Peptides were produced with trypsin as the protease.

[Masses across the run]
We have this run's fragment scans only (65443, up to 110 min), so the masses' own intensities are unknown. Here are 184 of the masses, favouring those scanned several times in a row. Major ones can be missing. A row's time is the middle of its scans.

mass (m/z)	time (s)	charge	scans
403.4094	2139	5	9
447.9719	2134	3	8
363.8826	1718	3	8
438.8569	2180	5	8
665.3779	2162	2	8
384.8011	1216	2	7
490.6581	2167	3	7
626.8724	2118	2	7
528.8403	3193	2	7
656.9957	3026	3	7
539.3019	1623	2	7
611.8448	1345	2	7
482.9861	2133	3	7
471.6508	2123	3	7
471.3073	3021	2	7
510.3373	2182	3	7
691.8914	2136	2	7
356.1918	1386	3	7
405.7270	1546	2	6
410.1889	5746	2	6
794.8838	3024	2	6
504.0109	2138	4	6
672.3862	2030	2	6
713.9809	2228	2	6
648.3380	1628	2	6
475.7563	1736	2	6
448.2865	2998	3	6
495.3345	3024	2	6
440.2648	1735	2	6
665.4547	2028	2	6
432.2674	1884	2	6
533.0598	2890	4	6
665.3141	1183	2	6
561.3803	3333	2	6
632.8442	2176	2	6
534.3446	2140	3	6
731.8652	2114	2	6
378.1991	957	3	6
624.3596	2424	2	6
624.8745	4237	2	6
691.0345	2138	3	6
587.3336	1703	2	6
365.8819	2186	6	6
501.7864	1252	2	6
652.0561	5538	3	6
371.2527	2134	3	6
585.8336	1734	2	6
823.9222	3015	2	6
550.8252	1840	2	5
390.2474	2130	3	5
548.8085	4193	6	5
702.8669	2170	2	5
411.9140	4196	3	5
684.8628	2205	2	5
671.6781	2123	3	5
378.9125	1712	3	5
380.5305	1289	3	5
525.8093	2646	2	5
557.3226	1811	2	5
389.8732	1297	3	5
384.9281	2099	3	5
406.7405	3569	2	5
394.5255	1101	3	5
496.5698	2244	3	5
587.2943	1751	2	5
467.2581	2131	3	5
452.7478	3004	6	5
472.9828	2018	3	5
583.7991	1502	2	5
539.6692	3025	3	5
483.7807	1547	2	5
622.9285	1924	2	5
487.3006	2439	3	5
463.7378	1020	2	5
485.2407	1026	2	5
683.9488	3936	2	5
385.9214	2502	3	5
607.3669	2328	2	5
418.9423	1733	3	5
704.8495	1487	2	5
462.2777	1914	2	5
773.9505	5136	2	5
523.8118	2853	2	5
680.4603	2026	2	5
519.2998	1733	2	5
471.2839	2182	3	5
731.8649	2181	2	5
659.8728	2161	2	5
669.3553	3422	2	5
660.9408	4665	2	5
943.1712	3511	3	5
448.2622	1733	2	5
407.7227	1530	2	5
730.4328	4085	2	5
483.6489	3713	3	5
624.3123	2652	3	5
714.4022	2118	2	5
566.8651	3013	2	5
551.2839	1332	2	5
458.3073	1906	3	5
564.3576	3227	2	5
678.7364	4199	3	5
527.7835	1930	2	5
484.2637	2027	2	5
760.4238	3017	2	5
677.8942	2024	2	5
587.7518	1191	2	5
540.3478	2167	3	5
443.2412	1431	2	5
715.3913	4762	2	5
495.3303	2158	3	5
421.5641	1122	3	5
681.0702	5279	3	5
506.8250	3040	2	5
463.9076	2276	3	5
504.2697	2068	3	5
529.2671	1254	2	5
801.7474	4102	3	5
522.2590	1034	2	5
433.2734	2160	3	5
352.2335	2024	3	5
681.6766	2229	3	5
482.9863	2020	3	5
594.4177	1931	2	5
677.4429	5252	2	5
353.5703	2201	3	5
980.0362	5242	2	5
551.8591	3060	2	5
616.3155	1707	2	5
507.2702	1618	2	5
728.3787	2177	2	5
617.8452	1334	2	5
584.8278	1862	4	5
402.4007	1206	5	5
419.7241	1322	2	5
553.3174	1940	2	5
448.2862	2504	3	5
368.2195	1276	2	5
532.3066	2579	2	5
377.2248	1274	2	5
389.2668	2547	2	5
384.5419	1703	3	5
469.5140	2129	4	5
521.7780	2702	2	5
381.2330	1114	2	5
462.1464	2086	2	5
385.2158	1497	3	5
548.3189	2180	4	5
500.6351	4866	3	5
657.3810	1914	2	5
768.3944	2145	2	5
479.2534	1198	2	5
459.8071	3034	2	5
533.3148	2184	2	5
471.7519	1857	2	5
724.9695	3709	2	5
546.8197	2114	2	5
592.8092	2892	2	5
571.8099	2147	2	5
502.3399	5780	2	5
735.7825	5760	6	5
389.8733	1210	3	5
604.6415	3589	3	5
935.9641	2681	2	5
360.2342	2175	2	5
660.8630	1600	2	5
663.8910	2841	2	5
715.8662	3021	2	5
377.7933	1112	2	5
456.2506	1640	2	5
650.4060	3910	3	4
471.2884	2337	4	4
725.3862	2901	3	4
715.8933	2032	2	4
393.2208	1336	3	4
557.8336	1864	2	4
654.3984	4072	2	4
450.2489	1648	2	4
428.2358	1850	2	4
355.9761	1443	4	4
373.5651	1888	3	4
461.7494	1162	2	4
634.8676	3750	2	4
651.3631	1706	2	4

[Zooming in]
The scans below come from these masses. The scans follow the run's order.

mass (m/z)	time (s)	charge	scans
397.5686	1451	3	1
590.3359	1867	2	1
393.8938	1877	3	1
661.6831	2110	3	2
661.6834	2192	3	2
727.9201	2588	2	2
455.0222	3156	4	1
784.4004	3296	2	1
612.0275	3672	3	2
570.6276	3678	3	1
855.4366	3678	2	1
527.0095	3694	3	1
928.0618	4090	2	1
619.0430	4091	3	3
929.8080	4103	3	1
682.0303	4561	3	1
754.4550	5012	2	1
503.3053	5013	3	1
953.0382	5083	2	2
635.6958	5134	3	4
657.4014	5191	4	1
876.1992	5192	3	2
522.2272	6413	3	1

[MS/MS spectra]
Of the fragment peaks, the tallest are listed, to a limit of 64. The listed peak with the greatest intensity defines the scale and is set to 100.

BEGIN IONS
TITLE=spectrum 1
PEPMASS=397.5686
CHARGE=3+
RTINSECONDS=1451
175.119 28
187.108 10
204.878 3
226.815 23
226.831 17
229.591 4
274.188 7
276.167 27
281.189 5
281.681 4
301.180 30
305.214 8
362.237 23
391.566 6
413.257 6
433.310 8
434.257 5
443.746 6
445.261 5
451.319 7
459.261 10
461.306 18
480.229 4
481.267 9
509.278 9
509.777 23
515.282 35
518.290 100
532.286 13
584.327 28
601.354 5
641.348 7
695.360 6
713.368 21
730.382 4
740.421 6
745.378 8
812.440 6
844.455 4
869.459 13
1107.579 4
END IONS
Proposed peptides: {"(+304.21)-GVEGNRVR": "99%"}
Peaks accounted for: 175.119 y1 | 274.188 y2 | 301.180 y5++ | 305.214 intact tag | 362.237 b1 | 391.566 parent-H2O+++ | 433.310 a2 | 459.261 b6++ | 461.306 b2 | 584.327 y5-NH3 | 601.354 y5 | 713.368 y6-NH3 | 812.440 y7-NH3

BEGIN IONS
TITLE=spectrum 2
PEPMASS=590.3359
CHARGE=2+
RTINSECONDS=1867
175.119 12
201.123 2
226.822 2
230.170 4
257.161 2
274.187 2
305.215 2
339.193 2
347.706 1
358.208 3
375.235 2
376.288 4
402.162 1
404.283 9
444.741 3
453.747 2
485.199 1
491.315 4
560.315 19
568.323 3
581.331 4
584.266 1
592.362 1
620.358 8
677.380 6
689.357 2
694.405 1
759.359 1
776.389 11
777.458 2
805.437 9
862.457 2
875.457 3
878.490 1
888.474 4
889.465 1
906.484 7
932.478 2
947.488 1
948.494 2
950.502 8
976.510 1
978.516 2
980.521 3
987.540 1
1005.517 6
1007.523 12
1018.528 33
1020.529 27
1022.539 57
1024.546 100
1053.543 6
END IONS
Proposed peptides: {"(+304.21)-VSEGQTVR": "99%"}
Peaks accounted for: 175.119 y1 | 257.161 y2-NH3 | 274.187 y2 | 305.215 intact tag | 358.208 y3-NH3 | 375.235 y3 | 376.288 a1 | 402.162 SEGQ internal | 404.283 b1 | 491.315 b2 | 560.315 y5 | 581.331 parent-H2O++ | 592.362 a3 | 620.358 b3 | 677.380 b4 | 689.357 y6 | 759.359 y7-NH3 | 776.389 y7 | 805.437 b5 | 878.490 a6 | 888.474 b6-H2O | 889.465 b6-NH3 | 906.484 b6 | 987.540 b7-H2O

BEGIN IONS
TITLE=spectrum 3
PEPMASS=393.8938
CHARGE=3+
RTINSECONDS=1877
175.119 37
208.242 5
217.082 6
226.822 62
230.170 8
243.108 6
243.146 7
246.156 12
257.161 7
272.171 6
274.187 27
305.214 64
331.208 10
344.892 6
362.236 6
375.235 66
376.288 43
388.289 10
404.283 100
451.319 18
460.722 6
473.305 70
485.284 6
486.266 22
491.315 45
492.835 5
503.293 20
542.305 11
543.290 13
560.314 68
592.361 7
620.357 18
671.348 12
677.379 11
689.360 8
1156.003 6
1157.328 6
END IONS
Same neutral mass as scan 2, at another charge and at about the same time. Shared peaks include that scan's b2, b3, b4, y1, y2, y3, y5 and y6.
Proposed peptides: {"(+304.21)-VSEGQTVR": "99%"}
Peaks accounted for: 175.119 y1 | 217.082 SE internal | 243.146 y4-H2O++ | 257.161 y2-NH3 | 274.187 y2 | 305.214 intact tag | 375.235 y3 | 376.288 a1 | 404.283 b1 | 473.305 b2-H2O | 485.284 y4-H2O | 486.266 y4-NH3 | 491.315 b2 | 503.293 y4 | 542.305 y5-H2O | 543.290 y5-NH3 | 560.314 y5 | 592.361 a3 | 620.357 b3 | 671.348 y6-H2O | 677.379 b4 | 689.360 y6

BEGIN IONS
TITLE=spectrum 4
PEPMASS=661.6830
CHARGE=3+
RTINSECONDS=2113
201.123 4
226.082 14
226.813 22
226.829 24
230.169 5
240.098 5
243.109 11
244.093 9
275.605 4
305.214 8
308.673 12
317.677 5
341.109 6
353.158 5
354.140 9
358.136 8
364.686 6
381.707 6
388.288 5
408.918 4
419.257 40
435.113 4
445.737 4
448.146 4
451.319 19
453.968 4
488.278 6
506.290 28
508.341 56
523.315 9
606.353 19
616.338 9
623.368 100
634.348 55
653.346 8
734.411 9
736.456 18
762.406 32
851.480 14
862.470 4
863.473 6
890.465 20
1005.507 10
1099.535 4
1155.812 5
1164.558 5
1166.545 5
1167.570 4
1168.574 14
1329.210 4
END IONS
Proposed peptides: {"(+304.21)-NSQQQNQDLN(+0.98)GK(+304.21)": "99%"}
Peaks accounted for: 243.109 QN internal | 244.093 QD internal | 305.214 intact tag | 358.136 NQD internal | 419.257 b1 | 451.319 y1 | 488.278 b2-H2O | 506.290 b2 | 508.341 y2 | 606.353 a3 | 616.338 b3-H2O | 623.368 y3 | 634.348 b3 | 734.411 a4 | 736.456 y4 | 762.406 b4 | 851.480 y5 | 862.470 a5 | 890.465 b5

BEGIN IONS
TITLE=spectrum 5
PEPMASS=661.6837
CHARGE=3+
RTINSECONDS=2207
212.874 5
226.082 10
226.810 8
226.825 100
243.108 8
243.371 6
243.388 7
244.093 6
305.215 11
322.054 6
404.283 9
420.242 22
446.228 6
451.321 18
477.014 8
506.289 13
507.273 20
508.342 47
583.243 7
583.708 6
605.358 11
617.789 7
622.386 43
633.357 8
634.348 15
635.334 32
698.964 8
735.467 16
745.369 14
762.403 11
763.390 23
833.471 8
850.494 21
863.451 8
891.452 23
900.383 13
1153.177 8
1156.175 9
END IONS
Proposed peptides: {"(+304.21)-N(+0.98)SQQQNQDLNGK(+304.21)": "90%"}
Peaks accounted for: 243.108 QN internal | 244.093 QD internal | 305.215 intact tag | 420.242 b1 | 451.321 y1 | 507.273 b2 | 508.342 y2 | 605.358 y3-NH3 | 622.386 y3 | 635.334 b3 | 735.467 y4 | 763.390 b4 | 833.471 y5-NH3 | 850.494 y5 | 863.451 a5 | 891.452 b5

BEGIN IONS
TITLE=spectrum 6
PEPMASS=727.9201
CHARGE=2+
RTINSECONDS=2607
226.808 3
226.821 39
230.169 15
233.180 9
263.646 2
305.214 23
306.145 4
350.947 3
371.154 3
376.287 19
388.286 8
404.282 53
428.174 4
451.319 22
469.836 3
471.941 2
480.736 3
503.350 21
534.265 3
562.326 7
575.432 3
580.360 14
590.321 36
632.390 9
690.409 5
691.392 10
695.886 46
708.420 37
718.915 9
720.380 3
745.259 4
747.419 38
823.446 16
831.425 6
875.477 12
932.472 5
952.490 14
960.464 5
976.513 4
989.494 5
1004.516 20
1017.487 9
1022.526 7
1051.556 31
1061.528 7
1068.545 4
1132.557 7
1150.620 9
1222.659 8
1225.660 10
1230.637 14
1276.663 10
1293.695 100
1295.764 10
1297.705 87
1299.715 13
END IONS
Proposed peptides: {"(+304.21)-VVEDQEK(+304.21)": "99%"}
Peaks accounted for: 305.214 intact tag | 376.287 a1 | 404.282 b1 | 451.319 y1 | 503.350 b2 | 580.360 y2 | 632.390 b3 | 690.409 y3-H2O | 691.392 y3-NH3 | 708.420 y3 | 718.915 parent-H2O++ | 747.419 b4 | 823.446 y4 | 875.477 b5 | 952.490 y5 | 1004.516 b6 | 1051.556 y6

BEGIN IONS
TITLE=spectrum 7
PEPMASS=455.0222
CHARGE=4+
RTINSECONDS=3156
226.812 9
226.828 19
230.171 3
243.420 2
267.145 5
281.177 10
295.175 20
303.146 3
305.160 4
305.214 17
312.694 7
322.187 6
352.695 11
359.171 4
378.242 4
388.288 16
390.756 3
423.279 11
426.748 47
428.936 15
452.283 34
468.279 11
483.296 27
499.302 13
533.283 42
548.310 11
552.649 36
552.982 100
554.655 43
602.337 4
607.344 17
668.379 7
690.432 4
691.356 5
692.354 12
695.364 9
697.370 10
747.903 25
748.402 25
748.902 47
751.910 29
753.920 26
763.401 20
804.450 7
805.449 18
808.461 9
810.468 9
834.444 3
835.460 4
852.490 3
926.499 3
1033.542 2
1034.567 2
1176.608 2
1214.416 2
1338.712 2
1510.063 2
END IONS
Proposed peptides: {"(+304.21)-YRLDK(+304.21)PNFR": "80%"}
Peaks accounted for: 267.145 y4++ | 305.160 y2-NH3 | 305.214 intact tag | 312.694 b2++ | 322.187 y2 | 359.171 PNF internal | 426.748 b4++ | 428.936 b5+++ | 468.279 b1 | 483.296 y5++ | 499.302 b7+++ | 533.283 y4 | 835.460 b4-NH3 | 852.490 b4

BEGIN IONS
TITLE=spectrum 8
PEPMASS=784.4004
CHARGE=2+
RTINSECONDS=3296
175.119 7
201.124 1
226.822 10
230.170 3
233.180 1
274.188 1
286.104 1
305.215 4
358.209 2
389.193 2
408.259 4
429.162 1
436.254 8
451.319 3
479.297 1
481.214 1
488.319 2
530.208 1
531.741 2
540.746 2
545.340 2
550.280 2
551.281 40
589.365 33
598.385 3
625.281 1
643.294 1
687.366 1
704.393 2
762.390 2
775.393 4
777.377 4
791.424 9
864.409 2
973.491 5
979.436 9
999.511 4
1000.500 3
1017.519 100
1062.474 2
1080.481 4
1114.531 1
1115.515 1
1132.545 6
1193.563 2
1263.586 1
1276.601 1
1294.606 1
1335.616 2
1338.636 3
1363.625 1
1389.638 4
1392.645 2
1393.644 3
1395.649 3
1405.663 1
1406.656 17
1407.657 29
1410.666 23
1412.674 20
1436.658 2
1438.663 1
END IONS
Proposed peptides: {"(+304.21)-MDPESDTLTVR": "99%"}
Peaks accounted for: 175.119 y1 | 201.124 TV internal | 274.188 y2 | 305.215 intact tag | 358.209 y3-NH3 | 408.259 a1 | 429.162 DPES internal | 436.254 b1 | 488.319 y4 | 530.208 PESDT internal | 551.281 b2 | 589.365 y5 | 643.294 PESDTL internal | 687.366 y6-NH3 | 704.393 y6 | 775.393 parent-H2O++ | 777.377 b4 | 791.424 y7 | 864.409 b5 | 979.436 b6 | 999.511 y9-H2O | 1000.500 y9-NH3 | 1017.519 y9 | 1062.474 b7-H2O | 1080.481 b7 | 1114.531 y10-H2O | 1115.515 y10-NH3 | 1132.545 y10 | 1193.563 b8 | 1276.601 b9-H2O | 1294.606 b9

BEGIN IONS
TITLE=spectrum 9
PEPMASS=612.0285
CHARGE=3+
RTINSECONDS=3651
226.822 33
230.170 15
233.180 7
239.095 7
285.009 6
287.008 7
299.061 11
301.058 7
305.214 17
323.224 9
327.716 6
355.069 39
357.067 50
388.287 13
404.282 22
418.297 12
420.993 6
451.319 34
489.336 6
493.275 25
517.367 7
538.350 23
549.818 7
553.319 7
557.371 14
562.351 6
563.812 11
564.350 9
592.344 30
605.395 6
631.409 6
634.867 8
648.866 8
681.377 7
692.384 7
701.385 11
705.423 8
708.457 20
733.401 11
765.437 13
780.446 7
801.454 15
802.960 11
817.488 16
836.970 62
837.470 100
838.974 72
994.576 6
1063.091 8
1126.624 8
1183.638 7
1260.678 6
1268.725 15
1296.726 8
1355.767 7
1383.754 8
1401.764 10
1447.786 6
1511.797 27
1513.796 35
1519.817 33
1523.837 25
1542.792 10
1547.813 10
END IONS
Proposed peptides: {"(+304.21)-LRPYYEGLSK(+304.21)": "99%"}
Peaks accounted for: 305.214 intact tag | 327.716 b3-NH3++ | 418.297 b1 | 451.319 y1 | 538.350 y2 | 557.371 b2-NH3 | 563.812 b6++ | 648.866 b8++ | 692.384 b9++ | 708.457 y4 | 817.488 b4-NH3 | 1126.624 b6 | 1183.638 b7 | 1260.678 y8 | 1268.725 a8 | 1296.726 b8 | 1355.767 a9 | 1383.754 b9

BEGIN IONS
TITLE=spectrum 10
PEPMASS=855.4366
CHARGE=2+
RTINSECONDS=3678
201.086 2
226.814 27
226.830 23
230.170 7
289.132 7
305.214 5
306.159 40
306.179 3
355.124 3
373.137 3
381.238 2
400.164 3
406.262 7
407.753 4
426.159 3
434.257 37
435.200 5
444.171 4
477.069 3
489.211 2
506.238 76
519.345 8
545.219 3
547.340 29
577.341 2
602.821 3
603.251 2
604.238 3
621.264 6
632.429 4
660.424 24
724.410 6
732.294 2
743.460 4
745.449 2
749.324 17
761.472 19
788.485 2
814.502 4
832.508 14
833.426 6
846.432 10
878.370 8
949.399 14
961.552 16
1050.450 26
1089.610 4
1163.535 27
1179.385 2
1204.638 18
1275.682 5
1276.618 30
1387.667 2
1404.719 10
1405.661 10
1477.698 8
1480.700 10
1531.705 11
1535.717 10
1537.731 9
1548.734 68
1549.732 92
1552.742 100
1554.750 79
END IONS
Proposed peptides: {"(+304.21)-ELLTAEQDAEMR": "99%"}
Peaks accounted for: 201.086 AE internal | 289.132 y2-NH3 | 305.214 intact tag | 306.159 y2 | 355.124 EQD-H2O internal | 373.137 EQD internal | 406.262 a1 | 434.257 b1 | 435.200 y3 | 444.171 AEQD internal | 489.211 y4-NH3 | 506.238 y4 | 519.345 a2 | 547.340 b2 | 603.251 y5-H2O | 604.238 y5-NH3 | 621.264 y5 | 632.429 a3 | 660.424 b3 | 732.294 y6-NH3 | 743.460 b4-H2O | 749.324 y6 | 761.472 b4 | 814.502 b5-H2O | 832.508 b5 | 846.432 parent-H2O++ | 878.370 y7 | 949.399 y8 | 961.552 b6 | 1050.450 y9 | 1089.610 b7 | 1163.535 y10 | 1204.638 b8 | 1275.682 b9 | 1276.618 y11 | 1404.719 b10

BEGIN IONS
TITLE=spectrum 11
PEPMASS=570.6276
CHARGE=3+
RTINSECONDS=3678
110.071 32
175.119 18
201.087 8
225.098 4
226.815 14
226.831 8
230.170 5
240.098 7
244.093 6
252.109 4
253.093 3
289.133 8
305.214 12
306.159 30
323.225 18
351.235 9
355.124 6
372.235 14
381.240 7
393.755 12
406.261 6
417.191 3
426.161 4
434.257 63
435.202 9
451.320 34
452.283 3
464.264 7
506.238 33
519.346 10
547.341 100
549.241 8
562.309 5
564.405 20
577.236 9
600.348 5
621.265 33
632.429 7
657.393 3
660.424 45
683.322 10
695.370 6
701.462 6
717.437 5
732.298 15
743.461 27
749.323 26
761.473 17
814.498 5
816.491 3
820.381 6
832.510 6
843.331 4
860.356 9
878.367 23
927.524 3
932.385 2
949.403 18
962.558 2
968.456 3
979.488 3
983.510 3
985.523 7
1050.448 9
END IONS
The same neutral mass as scan 10, at another charge and at about the same time. Shared peaks include scan 10's y2, y3, y4, y5, y6, y7, y8 and y9.
Proposed peptides: {"(+304.21)-ELLTAEQDAEMR": "99%"}
Peaks accounted for: 175.119 y1 | 201.087 AE internal | 244.093 QD internal | 289.133 y2-NH3 | 305.214 intact tag | 306.159 y2 | 406.261 a1 | 417.191 y3-H2O | 434.257 b1 | 435.202 y3 | 506.238 y4 | 519.346 a2 | 547.341 b2 | 621.265 y5 | 632.429 a3 | 660.424 b3 | 732.298 y6-NH3 | 743.461 b4-H2O | 749.323 y6 | 761.473 b4 | 814.498 b5-H2O | 832.510 b5 | 860.356 y7-H2O | 878.367 y7 | 932.385 y8-NH3 | 949.403 y8 | 1050.448 y9

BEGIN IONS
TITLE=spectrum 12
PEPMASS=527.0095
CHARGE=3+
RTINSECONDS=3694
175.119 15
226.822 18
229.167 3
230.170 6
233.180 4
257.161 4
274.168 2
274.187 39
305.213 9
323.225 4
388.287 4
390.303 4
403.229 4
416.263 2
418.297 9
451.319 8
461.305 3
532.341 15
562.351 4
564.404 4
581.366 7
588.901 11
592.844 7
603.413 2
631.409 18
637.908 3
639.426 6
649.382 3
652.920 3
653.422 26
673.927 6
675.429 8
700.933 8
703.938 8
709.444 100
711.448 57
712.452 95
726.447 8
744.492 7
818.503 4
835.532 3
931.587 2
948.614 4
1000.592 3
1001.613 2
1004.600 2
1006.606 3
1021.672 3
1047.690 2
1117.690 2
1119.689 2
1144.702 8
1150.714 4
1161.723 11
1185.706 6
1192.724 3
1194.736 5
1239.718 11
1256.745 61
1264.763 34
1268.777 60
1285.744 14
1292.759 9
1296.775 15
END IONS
Proposed peptides: {"(+304.21)-INVIK(+304.21)EVR": "99%"}
Peaks accounted for: 175.119 y1 | 257.161 y2-NH3 | 274.187 y2 | 305.213 intact tag | 390.303 a1 | 403.229 y3 | 418.297 b1 | 532.341 b2 | 581.366 y7++ | 588.901 b5++ | 603.413 a3 | 631.409 b3 | 653.422 b6++ | 744.492 b4 | 818.503 y4-NH3 | 835.532 y4 | 931.587 y5-NH3 | 948.614 y5 | 1047.690 y6 | 1144.702 y7-NH3 | 1161.723 y7

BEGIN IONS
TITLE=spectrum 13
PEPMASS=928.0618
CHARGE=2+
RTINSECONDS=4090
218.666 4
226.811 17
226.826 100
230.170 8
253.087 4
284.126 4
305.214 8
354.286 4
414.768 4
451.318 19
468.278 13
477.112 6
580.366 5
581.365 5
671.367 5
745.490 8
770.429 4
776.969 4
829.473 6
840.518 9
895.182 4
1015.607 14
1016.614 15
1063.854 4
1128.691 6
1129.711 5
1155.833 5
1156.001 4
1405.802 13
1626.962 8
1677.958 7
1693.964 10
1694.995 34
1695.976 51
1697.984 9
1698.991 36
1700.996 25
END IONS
Proposed peptides: {"(+304.21)-YK(+304.21)DLFEK(+304.21)": "90%"}
Peaks accounted for: 305.214 intact tag | 451.318 y1 | 468.278 b1 | 580.366 y2 | 840.518 y4 | 1015.607 b3 | 1016.614 b3 13C | 1128.691 b4

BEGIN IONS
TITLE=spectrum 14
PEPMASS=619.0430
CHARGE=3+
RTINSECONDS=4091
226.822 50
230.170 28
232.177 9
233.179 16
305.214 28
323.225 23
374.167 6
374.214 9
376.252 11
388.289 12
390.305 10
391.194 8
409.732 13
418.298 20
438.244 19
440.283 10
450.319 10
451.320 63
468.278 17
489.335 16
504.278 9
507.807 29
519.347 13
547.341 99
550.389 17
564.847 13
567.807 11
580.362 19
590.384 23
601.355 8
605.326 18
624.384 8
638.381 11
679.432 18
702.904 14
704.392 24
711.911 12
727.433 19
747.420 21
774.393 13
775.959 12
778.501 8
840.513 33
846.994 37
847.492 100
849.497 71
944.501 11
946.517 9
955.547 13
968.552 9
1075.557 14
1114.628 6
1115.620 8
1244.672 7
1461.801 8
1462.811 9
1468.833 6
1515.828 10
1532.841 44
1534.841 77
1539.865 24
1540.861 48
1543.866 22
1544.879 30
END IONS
The same neutral mass as scan 13, in a different charge state and at about the same time. Recurring here: that scan's b1, y1, y2 and y4.
Proposed peptides: {"(+304.21)-YK(+304.21)DLFEK(+304.21)": "99%"}
Peaks accounted for: 305.214 intact tag | 440.283 a1 | 451.320 y1 | 468.278 b1 | 564.847 b4++ | 580.362 y2 | 638.381 b5++ | 702.904 b6++ | 727.433 y3 | 840.513 y4 | 955.547 y5
Further peaks fit a co-eluting peptide: (+304.21)-ALEEAGAEVEVK(+304.21)/3 at m/z 618.36, with 489.335 b2 | 550.389 y2 | 679.432 y3 | 747.420 b4 | 778.501 y4 | 946.517 b7 | 1075.557 b8

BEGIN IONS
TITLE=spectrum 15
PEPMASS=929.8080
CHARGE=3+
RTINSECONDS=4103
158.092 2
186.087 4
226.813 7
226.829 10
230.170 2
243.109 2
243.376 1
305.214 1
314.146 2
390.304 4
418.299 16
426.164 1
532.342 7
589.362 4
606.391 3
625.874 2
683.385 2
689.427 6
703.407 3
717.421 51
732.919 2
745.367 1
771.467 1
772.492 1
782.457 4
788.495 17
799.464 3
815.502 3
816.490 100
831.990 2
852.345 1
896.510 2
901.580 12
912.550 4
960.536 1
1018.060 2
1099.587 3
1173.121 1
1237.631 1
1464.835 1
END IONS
Proposed peptides: {"NAGAEFYDQEVVVDK(+304.21)DQLVTSR": "90%"}
Peaks accounted for: 158.092 a2 | 186.087 b2 | 243.109 b3 | 305.214 intact tag | 314.146 b4 | 426.164 b5-NH3 | 625.874 y8++ | 683.385 y9++ | 703.407 y6 | 732.919 y10++ | 782.457 y11++ | 831.990 y12++ | 896.510 y13++ | 960.536 y14++ | 1018.060 y15++ | 1099.587 y16++ | 1173.121 y17++ | 1237.631 y18++ | 1464.835 y10

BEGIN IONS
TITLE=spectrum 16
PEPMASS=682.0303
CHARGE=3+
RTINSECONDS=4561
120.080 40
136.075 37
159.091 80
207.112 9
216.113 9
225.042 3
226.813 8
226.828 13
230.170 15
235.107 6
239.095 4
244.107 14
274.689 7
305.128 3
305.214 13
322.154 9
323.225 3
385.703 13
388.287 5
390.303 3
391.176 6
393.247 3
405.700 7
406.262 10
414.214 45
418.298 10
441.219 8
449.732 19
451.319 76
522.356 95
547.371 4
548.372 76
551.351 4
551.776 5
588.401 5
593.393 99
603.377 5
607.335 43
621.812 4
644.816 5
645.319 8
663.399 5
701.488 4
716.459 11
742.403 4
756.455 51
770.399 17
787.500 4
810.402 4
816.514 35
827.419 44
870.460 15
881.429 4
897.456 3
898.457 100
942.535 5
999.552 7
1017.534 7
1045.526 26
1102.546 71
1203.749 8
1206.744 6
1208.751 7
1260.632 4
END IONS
Proposed peptides: {"(+304.21)-TSNYGAFGWYAAK(+304.21)": "99%"}
Peaks accounted for: 120.080 Imm-F | 136.075 Imm-Y | 159.091 Imm-W | 207.112 YA-CO internal | 216.113 GW-CO internal | 235.107 YA internal | 244.107 GW internal | 305.214 intact tag | 391.176 FGW internal | 406.262 b1 | 451.319 y1 | 522.356 y2 | 593.393 y3 | 607.335 b3 | 742.403 a4 | 756.455 y4 | 770.399 b4 | 827.419 b5 | 870.460 a6 | 881.429 b6-NH3 | 898.457 b6 | 942.535 y5 | 999.552 y6 | 1017.534 a7 | 1045.526 b7 | 1102.546 b8

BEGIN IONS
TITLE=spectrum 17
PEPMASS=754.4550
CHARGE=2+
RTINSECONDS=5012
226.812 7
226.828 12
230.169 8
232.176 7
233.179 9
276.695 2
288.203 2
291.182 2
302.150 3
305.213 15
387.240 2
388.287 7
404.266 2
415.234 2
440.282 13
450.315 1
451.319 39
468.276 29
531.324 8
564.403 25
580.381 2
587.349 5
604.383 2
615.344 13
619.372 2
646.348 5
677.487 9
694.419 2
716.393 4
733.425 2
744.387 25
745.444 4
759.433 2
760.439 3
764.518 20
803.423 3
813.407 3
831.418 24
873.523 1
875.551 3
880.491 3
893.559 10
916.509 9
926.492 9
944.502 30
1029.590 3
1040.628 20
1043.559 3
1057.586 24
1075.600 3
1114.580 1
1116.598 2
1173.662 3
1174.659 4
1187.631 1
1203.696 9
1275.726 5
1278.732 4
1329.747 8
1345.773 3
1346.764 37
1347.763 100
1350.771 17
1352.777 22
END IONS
Proposed peptides: {"(+304.21)-YFESLLK(+304.21)": "99%"}
Peaks accounted for: 305.213 intact tag | 440.282 a1 | 451.319 y1 | 468.276 b1 | 564.403 y2 | 587.349 a2 | 615.344 b2 | 677.487 y3 | 716.393 a3 | 744.387 b3 | 745.444 parent-H2O++ | 764.518 y4 | 803.423 a4 | 813.407 b4-H2O | 831.418 b4 | 875.551 y5-H2O | 893.559 y5 | 916.509 a5 | 926.492 b5-H2O | 944.502 b5 | 1029.590 a6 | 1040.628 y6 | 1057.586 b6

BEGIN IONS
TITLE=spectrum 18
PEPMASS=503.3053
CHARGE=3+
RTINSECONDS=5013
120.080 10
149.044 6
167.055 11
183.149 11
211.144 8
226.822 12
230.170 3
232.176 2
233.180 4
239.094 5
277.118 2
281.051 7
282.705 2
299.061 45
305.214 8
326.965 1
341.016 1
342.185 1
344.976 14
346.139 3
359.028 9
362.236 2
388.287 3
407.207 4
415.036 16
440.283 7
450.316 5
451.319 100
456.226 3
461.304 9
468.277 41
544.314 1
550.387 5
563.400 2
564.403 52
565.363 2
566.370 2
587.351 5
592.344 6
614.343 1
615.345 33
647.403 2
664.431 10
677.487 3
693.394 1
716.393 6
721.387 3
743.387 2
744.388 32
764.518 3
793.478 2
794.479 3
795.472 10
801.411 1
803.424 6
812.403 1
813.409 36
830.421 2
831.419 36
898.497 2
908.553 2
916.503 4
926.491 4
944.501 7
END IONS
The same neutral mass as scan 17, in a different charge state and at about the same time. The peaks in common include scan 17's b2, b3, b4, b5, y1, y2, y3 and y4.
Proposed peptides: {"(+304.21)-YFESLLK(+304.21)": "95%"}
Peaks accounted for: 120.080 Imm-F | 277.118 FE internal | 282.705 y2++ | 305.214 intact tag | 440.283 a1 | 451.319 y1 | 468.277 b1 | 564.403 y2 | 587.351 a2 | 615.345 b2 | 677.487 y3 | 716.393 a3 | 744.388 b3 | 764.518 y4 | 803.424 a4 | 813.409 b4-H2O | 831.419 b4 | 916.503 a5 | 926.491 b5-H2O | 944.501 b5

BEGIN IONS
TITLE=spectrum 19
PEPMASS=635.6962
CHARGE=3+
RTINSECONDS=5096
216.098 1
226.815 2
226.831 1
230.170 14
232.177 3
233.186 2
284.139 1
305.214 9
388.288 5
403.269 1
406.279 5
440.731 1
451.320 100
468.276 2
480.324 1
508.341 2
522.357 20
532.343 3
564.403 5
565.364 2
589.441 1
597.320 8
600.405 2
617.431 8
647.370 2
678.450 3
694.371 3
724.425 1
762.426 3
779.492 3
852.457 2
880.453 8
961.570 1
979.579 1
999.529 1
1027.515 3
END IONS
Proposed peptides: {"(+304.21)-YEPWFVSQIK(+304.21)": "99%"}
Peaks accounted for: 216.098 SQ internal | 284.139 PW internal | 305.214 intact tag | 451.320 y1 | 468.276 b1 | 564.403 y2 | 597.320 b2 | 694.371 b3 | 779.492 y4 | 852.457 a4 | 880.453 b4 | 999.529 a5 | 1027.515 b5

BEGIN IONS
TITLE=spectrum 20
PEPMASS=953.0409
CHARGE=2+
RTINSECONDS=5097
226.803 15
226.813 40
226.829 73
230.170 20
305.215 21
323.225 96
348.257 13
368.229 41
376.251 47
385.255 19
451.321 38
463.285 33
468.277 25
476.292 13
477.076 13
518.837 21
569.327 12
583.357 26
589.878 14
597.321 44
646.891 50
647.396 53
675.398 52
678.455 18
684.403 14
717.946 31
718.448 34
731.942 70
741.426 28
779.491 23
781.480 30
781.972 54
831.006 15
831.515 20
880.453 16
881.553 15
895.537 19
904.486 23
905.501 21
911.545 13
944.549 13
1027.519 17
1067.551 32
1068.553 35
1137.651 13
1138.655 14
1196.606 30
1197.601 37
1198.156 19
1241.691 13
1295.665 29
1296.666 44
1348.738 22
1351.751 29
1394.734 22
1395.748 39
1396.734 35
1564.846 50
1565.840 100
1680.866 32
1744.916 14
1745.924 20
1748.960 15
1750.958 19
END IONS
The same neutral mass as scan 19, at another charge and at about the same time. Shared peaks include that scan's b1, b2, b4, b5, y1 and y4.
Proposed peptides: {"(+304.21)-YEPWFVSQIK(+304.21)": "90%"}
Peaks accounted for: 305.215 intact tag | 451.321 y1 | 468.277 b1 | 569.327 a2 | 597.321 b2 | 779.491 y4 | 880.453 b4 | 1027.519 b5

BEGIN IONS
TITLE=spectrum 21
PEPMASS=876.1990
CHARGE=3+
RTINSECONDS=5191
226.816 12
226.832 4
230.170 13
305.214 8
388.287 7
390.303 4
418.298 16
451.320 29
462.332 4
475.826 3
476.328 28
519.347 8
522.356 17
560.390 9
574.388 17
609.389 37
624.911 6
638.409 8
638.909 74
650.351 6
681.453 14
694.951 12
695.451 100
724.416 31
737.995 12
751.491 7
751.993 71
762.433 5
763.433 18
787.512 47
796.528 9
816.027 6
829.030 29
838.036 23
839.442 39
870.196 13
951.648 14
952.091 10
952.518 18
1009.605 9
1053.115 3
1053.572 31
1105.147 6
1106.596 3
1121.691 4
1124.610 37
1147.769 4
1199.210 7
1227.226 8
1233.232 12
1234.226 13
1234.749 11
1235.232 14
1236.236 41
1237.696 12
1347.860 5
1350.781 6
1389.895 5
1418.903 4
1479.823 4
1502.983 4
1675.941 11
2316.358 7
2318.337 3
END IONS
Proposed peptides: {"(+304.21)-LTK(+304.21)PVELIATLDDSAK(+304.21)": "99%"}
Peaks accounted for: 305.214 intact tag | 390.303 a1 | 418.298 b1 | 451.320 y1 | 476.328 b3++ | 519.347 b2 | 522.356 y2 | 574.388 b5++ | 609.389 y3 | 638.909 b6++ | 695.451 b7++ | 724.416 y4 | 751.993 b8++ | 787.512 b9++ | 829.030 b10-H2O++ | 838.036 b10++ | 839.442 y5 | 870.196 parent-H2O+++ | 951.648 b3 | 952.091 b12++ | 952.518 y6 | 1009.605 b13++ | 1053.115 b14++ | 1053.572 y7 | 1105.147 y15++ | 1106.596 y8-H2O | 1124.610 y8 | 1147.769 b5 | 1237.696 y9 | 1350.781 y10 | 1389.895 b7 | 1479.823 y11 | 1502.983 b8 | 1675.941 y13

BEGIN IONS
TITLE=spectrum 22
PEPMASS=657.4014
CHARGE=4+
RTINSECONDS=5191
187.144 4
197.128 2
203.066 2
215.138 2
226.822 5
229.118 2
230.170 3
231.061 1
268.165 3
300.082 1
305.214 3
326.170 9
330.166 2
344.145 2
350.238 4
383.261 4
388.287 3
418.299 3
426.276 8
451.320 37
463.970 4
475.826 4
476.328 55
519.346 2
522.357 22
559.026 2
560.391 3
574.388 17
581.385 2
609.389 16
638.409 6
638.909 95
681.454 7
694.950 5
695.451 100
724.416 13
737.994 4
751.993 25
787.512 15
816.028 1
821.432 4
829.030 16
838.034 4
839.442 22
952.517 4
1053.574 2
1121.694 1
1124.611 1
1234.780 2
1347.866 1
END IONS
The same neutral mass as scan 21, in a different charge state and at about the same time. Recurring here: that scan's b10++, y1, y2, y3, y4, y5, y7 and y8.
Proposed peptides: {"(+304.21)-LTK(+304.21)PVELIATLDDSAK(+304.21)": "99%"}
Peaks accounted for: 187.144 TL-CO internal | 197.128 PV internal | 203.066 DS internal | 215.138 TL internal | 229.118 VE internal | 231.061 DD internal | 305.214 intact tag | 326.170 PVE internal | 330.166 TLD internal | 344.145 LDD internal | 418.299 b1 | 451.320 y1 | 476.328 b3++ | 519.346 b2 | 522.357 y2 | 574.388 b5++ | 609.389 y3 | 638.909 b6++ | 695.451 b7++ | 724.416 y4 | 751.993 b8++ | 787.512 b9++ | 821.432 y5-H2O | 829.030 b10-H2O++ | 838.034 b10++ | 839.442 y5 | 1053.574 y7 | 1124.611 y8

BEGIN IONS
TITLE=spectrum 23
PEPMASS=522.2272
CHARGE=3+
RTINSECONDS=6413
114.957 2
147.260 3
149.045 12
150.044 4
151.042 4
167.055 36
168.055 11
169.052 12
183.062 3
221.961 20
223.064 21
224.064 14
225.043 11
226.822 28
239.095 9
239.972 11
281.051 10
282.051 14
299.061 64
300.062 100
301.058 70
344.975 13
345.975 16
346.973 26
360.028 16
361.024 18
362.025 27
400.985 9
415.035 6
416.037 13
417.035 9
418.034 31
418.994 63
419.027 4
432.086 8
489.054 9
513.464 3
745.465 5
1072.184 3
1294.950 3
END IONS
Proposed peptides: no reliable match

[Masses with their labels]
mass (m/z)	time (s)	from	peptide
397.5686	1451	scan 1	(+304.21)-GVEGNRVR
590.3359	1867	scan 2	(+304.21)-VSEGQTVR
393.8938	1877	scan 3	(+304.21)-VSEGQTVR
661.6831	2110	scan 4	(+304.21)-NSQQQNQDLN(+0.98)GK(+304.21)
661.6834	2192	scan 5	(+304.21)-N(+0.98)SQQQNQDLNGK(+304.21)
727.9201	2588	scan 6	(+304.21)-VVEDQEK(+304.21)
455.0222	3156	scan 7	(+304.21)-YRLDK(+304.21)PNFR (uncertain)
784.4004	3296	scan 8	(+304.21)-MDPESDTLTVR
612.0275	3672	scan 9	(+304.21)-LRPYYEGLSK(+304.21)
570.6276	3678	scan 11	(+304.21)-ELLTAEQDAEMR
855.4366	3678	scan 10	(+304.21)-ELLTAEQDAEMR
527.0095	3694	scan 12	(+304.21)-INVIK(+304.21)EVR
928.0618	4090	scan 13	(+304.21)-YK(+304.21)DLFEK(+304.21)
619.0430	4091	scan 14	(+304.21)-YK(+304.21)DLFEK(+304.21)
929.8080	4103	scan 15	NAGAEFYDQEVVVDK(+304.21)DQLVTSR
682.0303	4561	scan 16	(+304.21)-TSNYGAFGWYAAK(+304.21)
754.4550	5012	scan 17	(+304.21)-YFESLLK(+304.21)
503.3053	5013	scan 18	(+304.21)-YFESLLK(+304.21)
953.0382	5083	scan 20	(+304.21)-YEPWFVSQIK(+304.21)
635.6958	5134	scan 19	(+304.21)-YEPWFVSQIK(+304.21)
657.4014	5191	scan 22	(+304.21)-LTK(+304.21)PVELIATLDDSAK(+304.21)
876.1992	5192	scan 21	(+304.21)-LTK(+304.21)PVELIATLDDSAK(+304.21)
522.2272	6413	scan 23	no label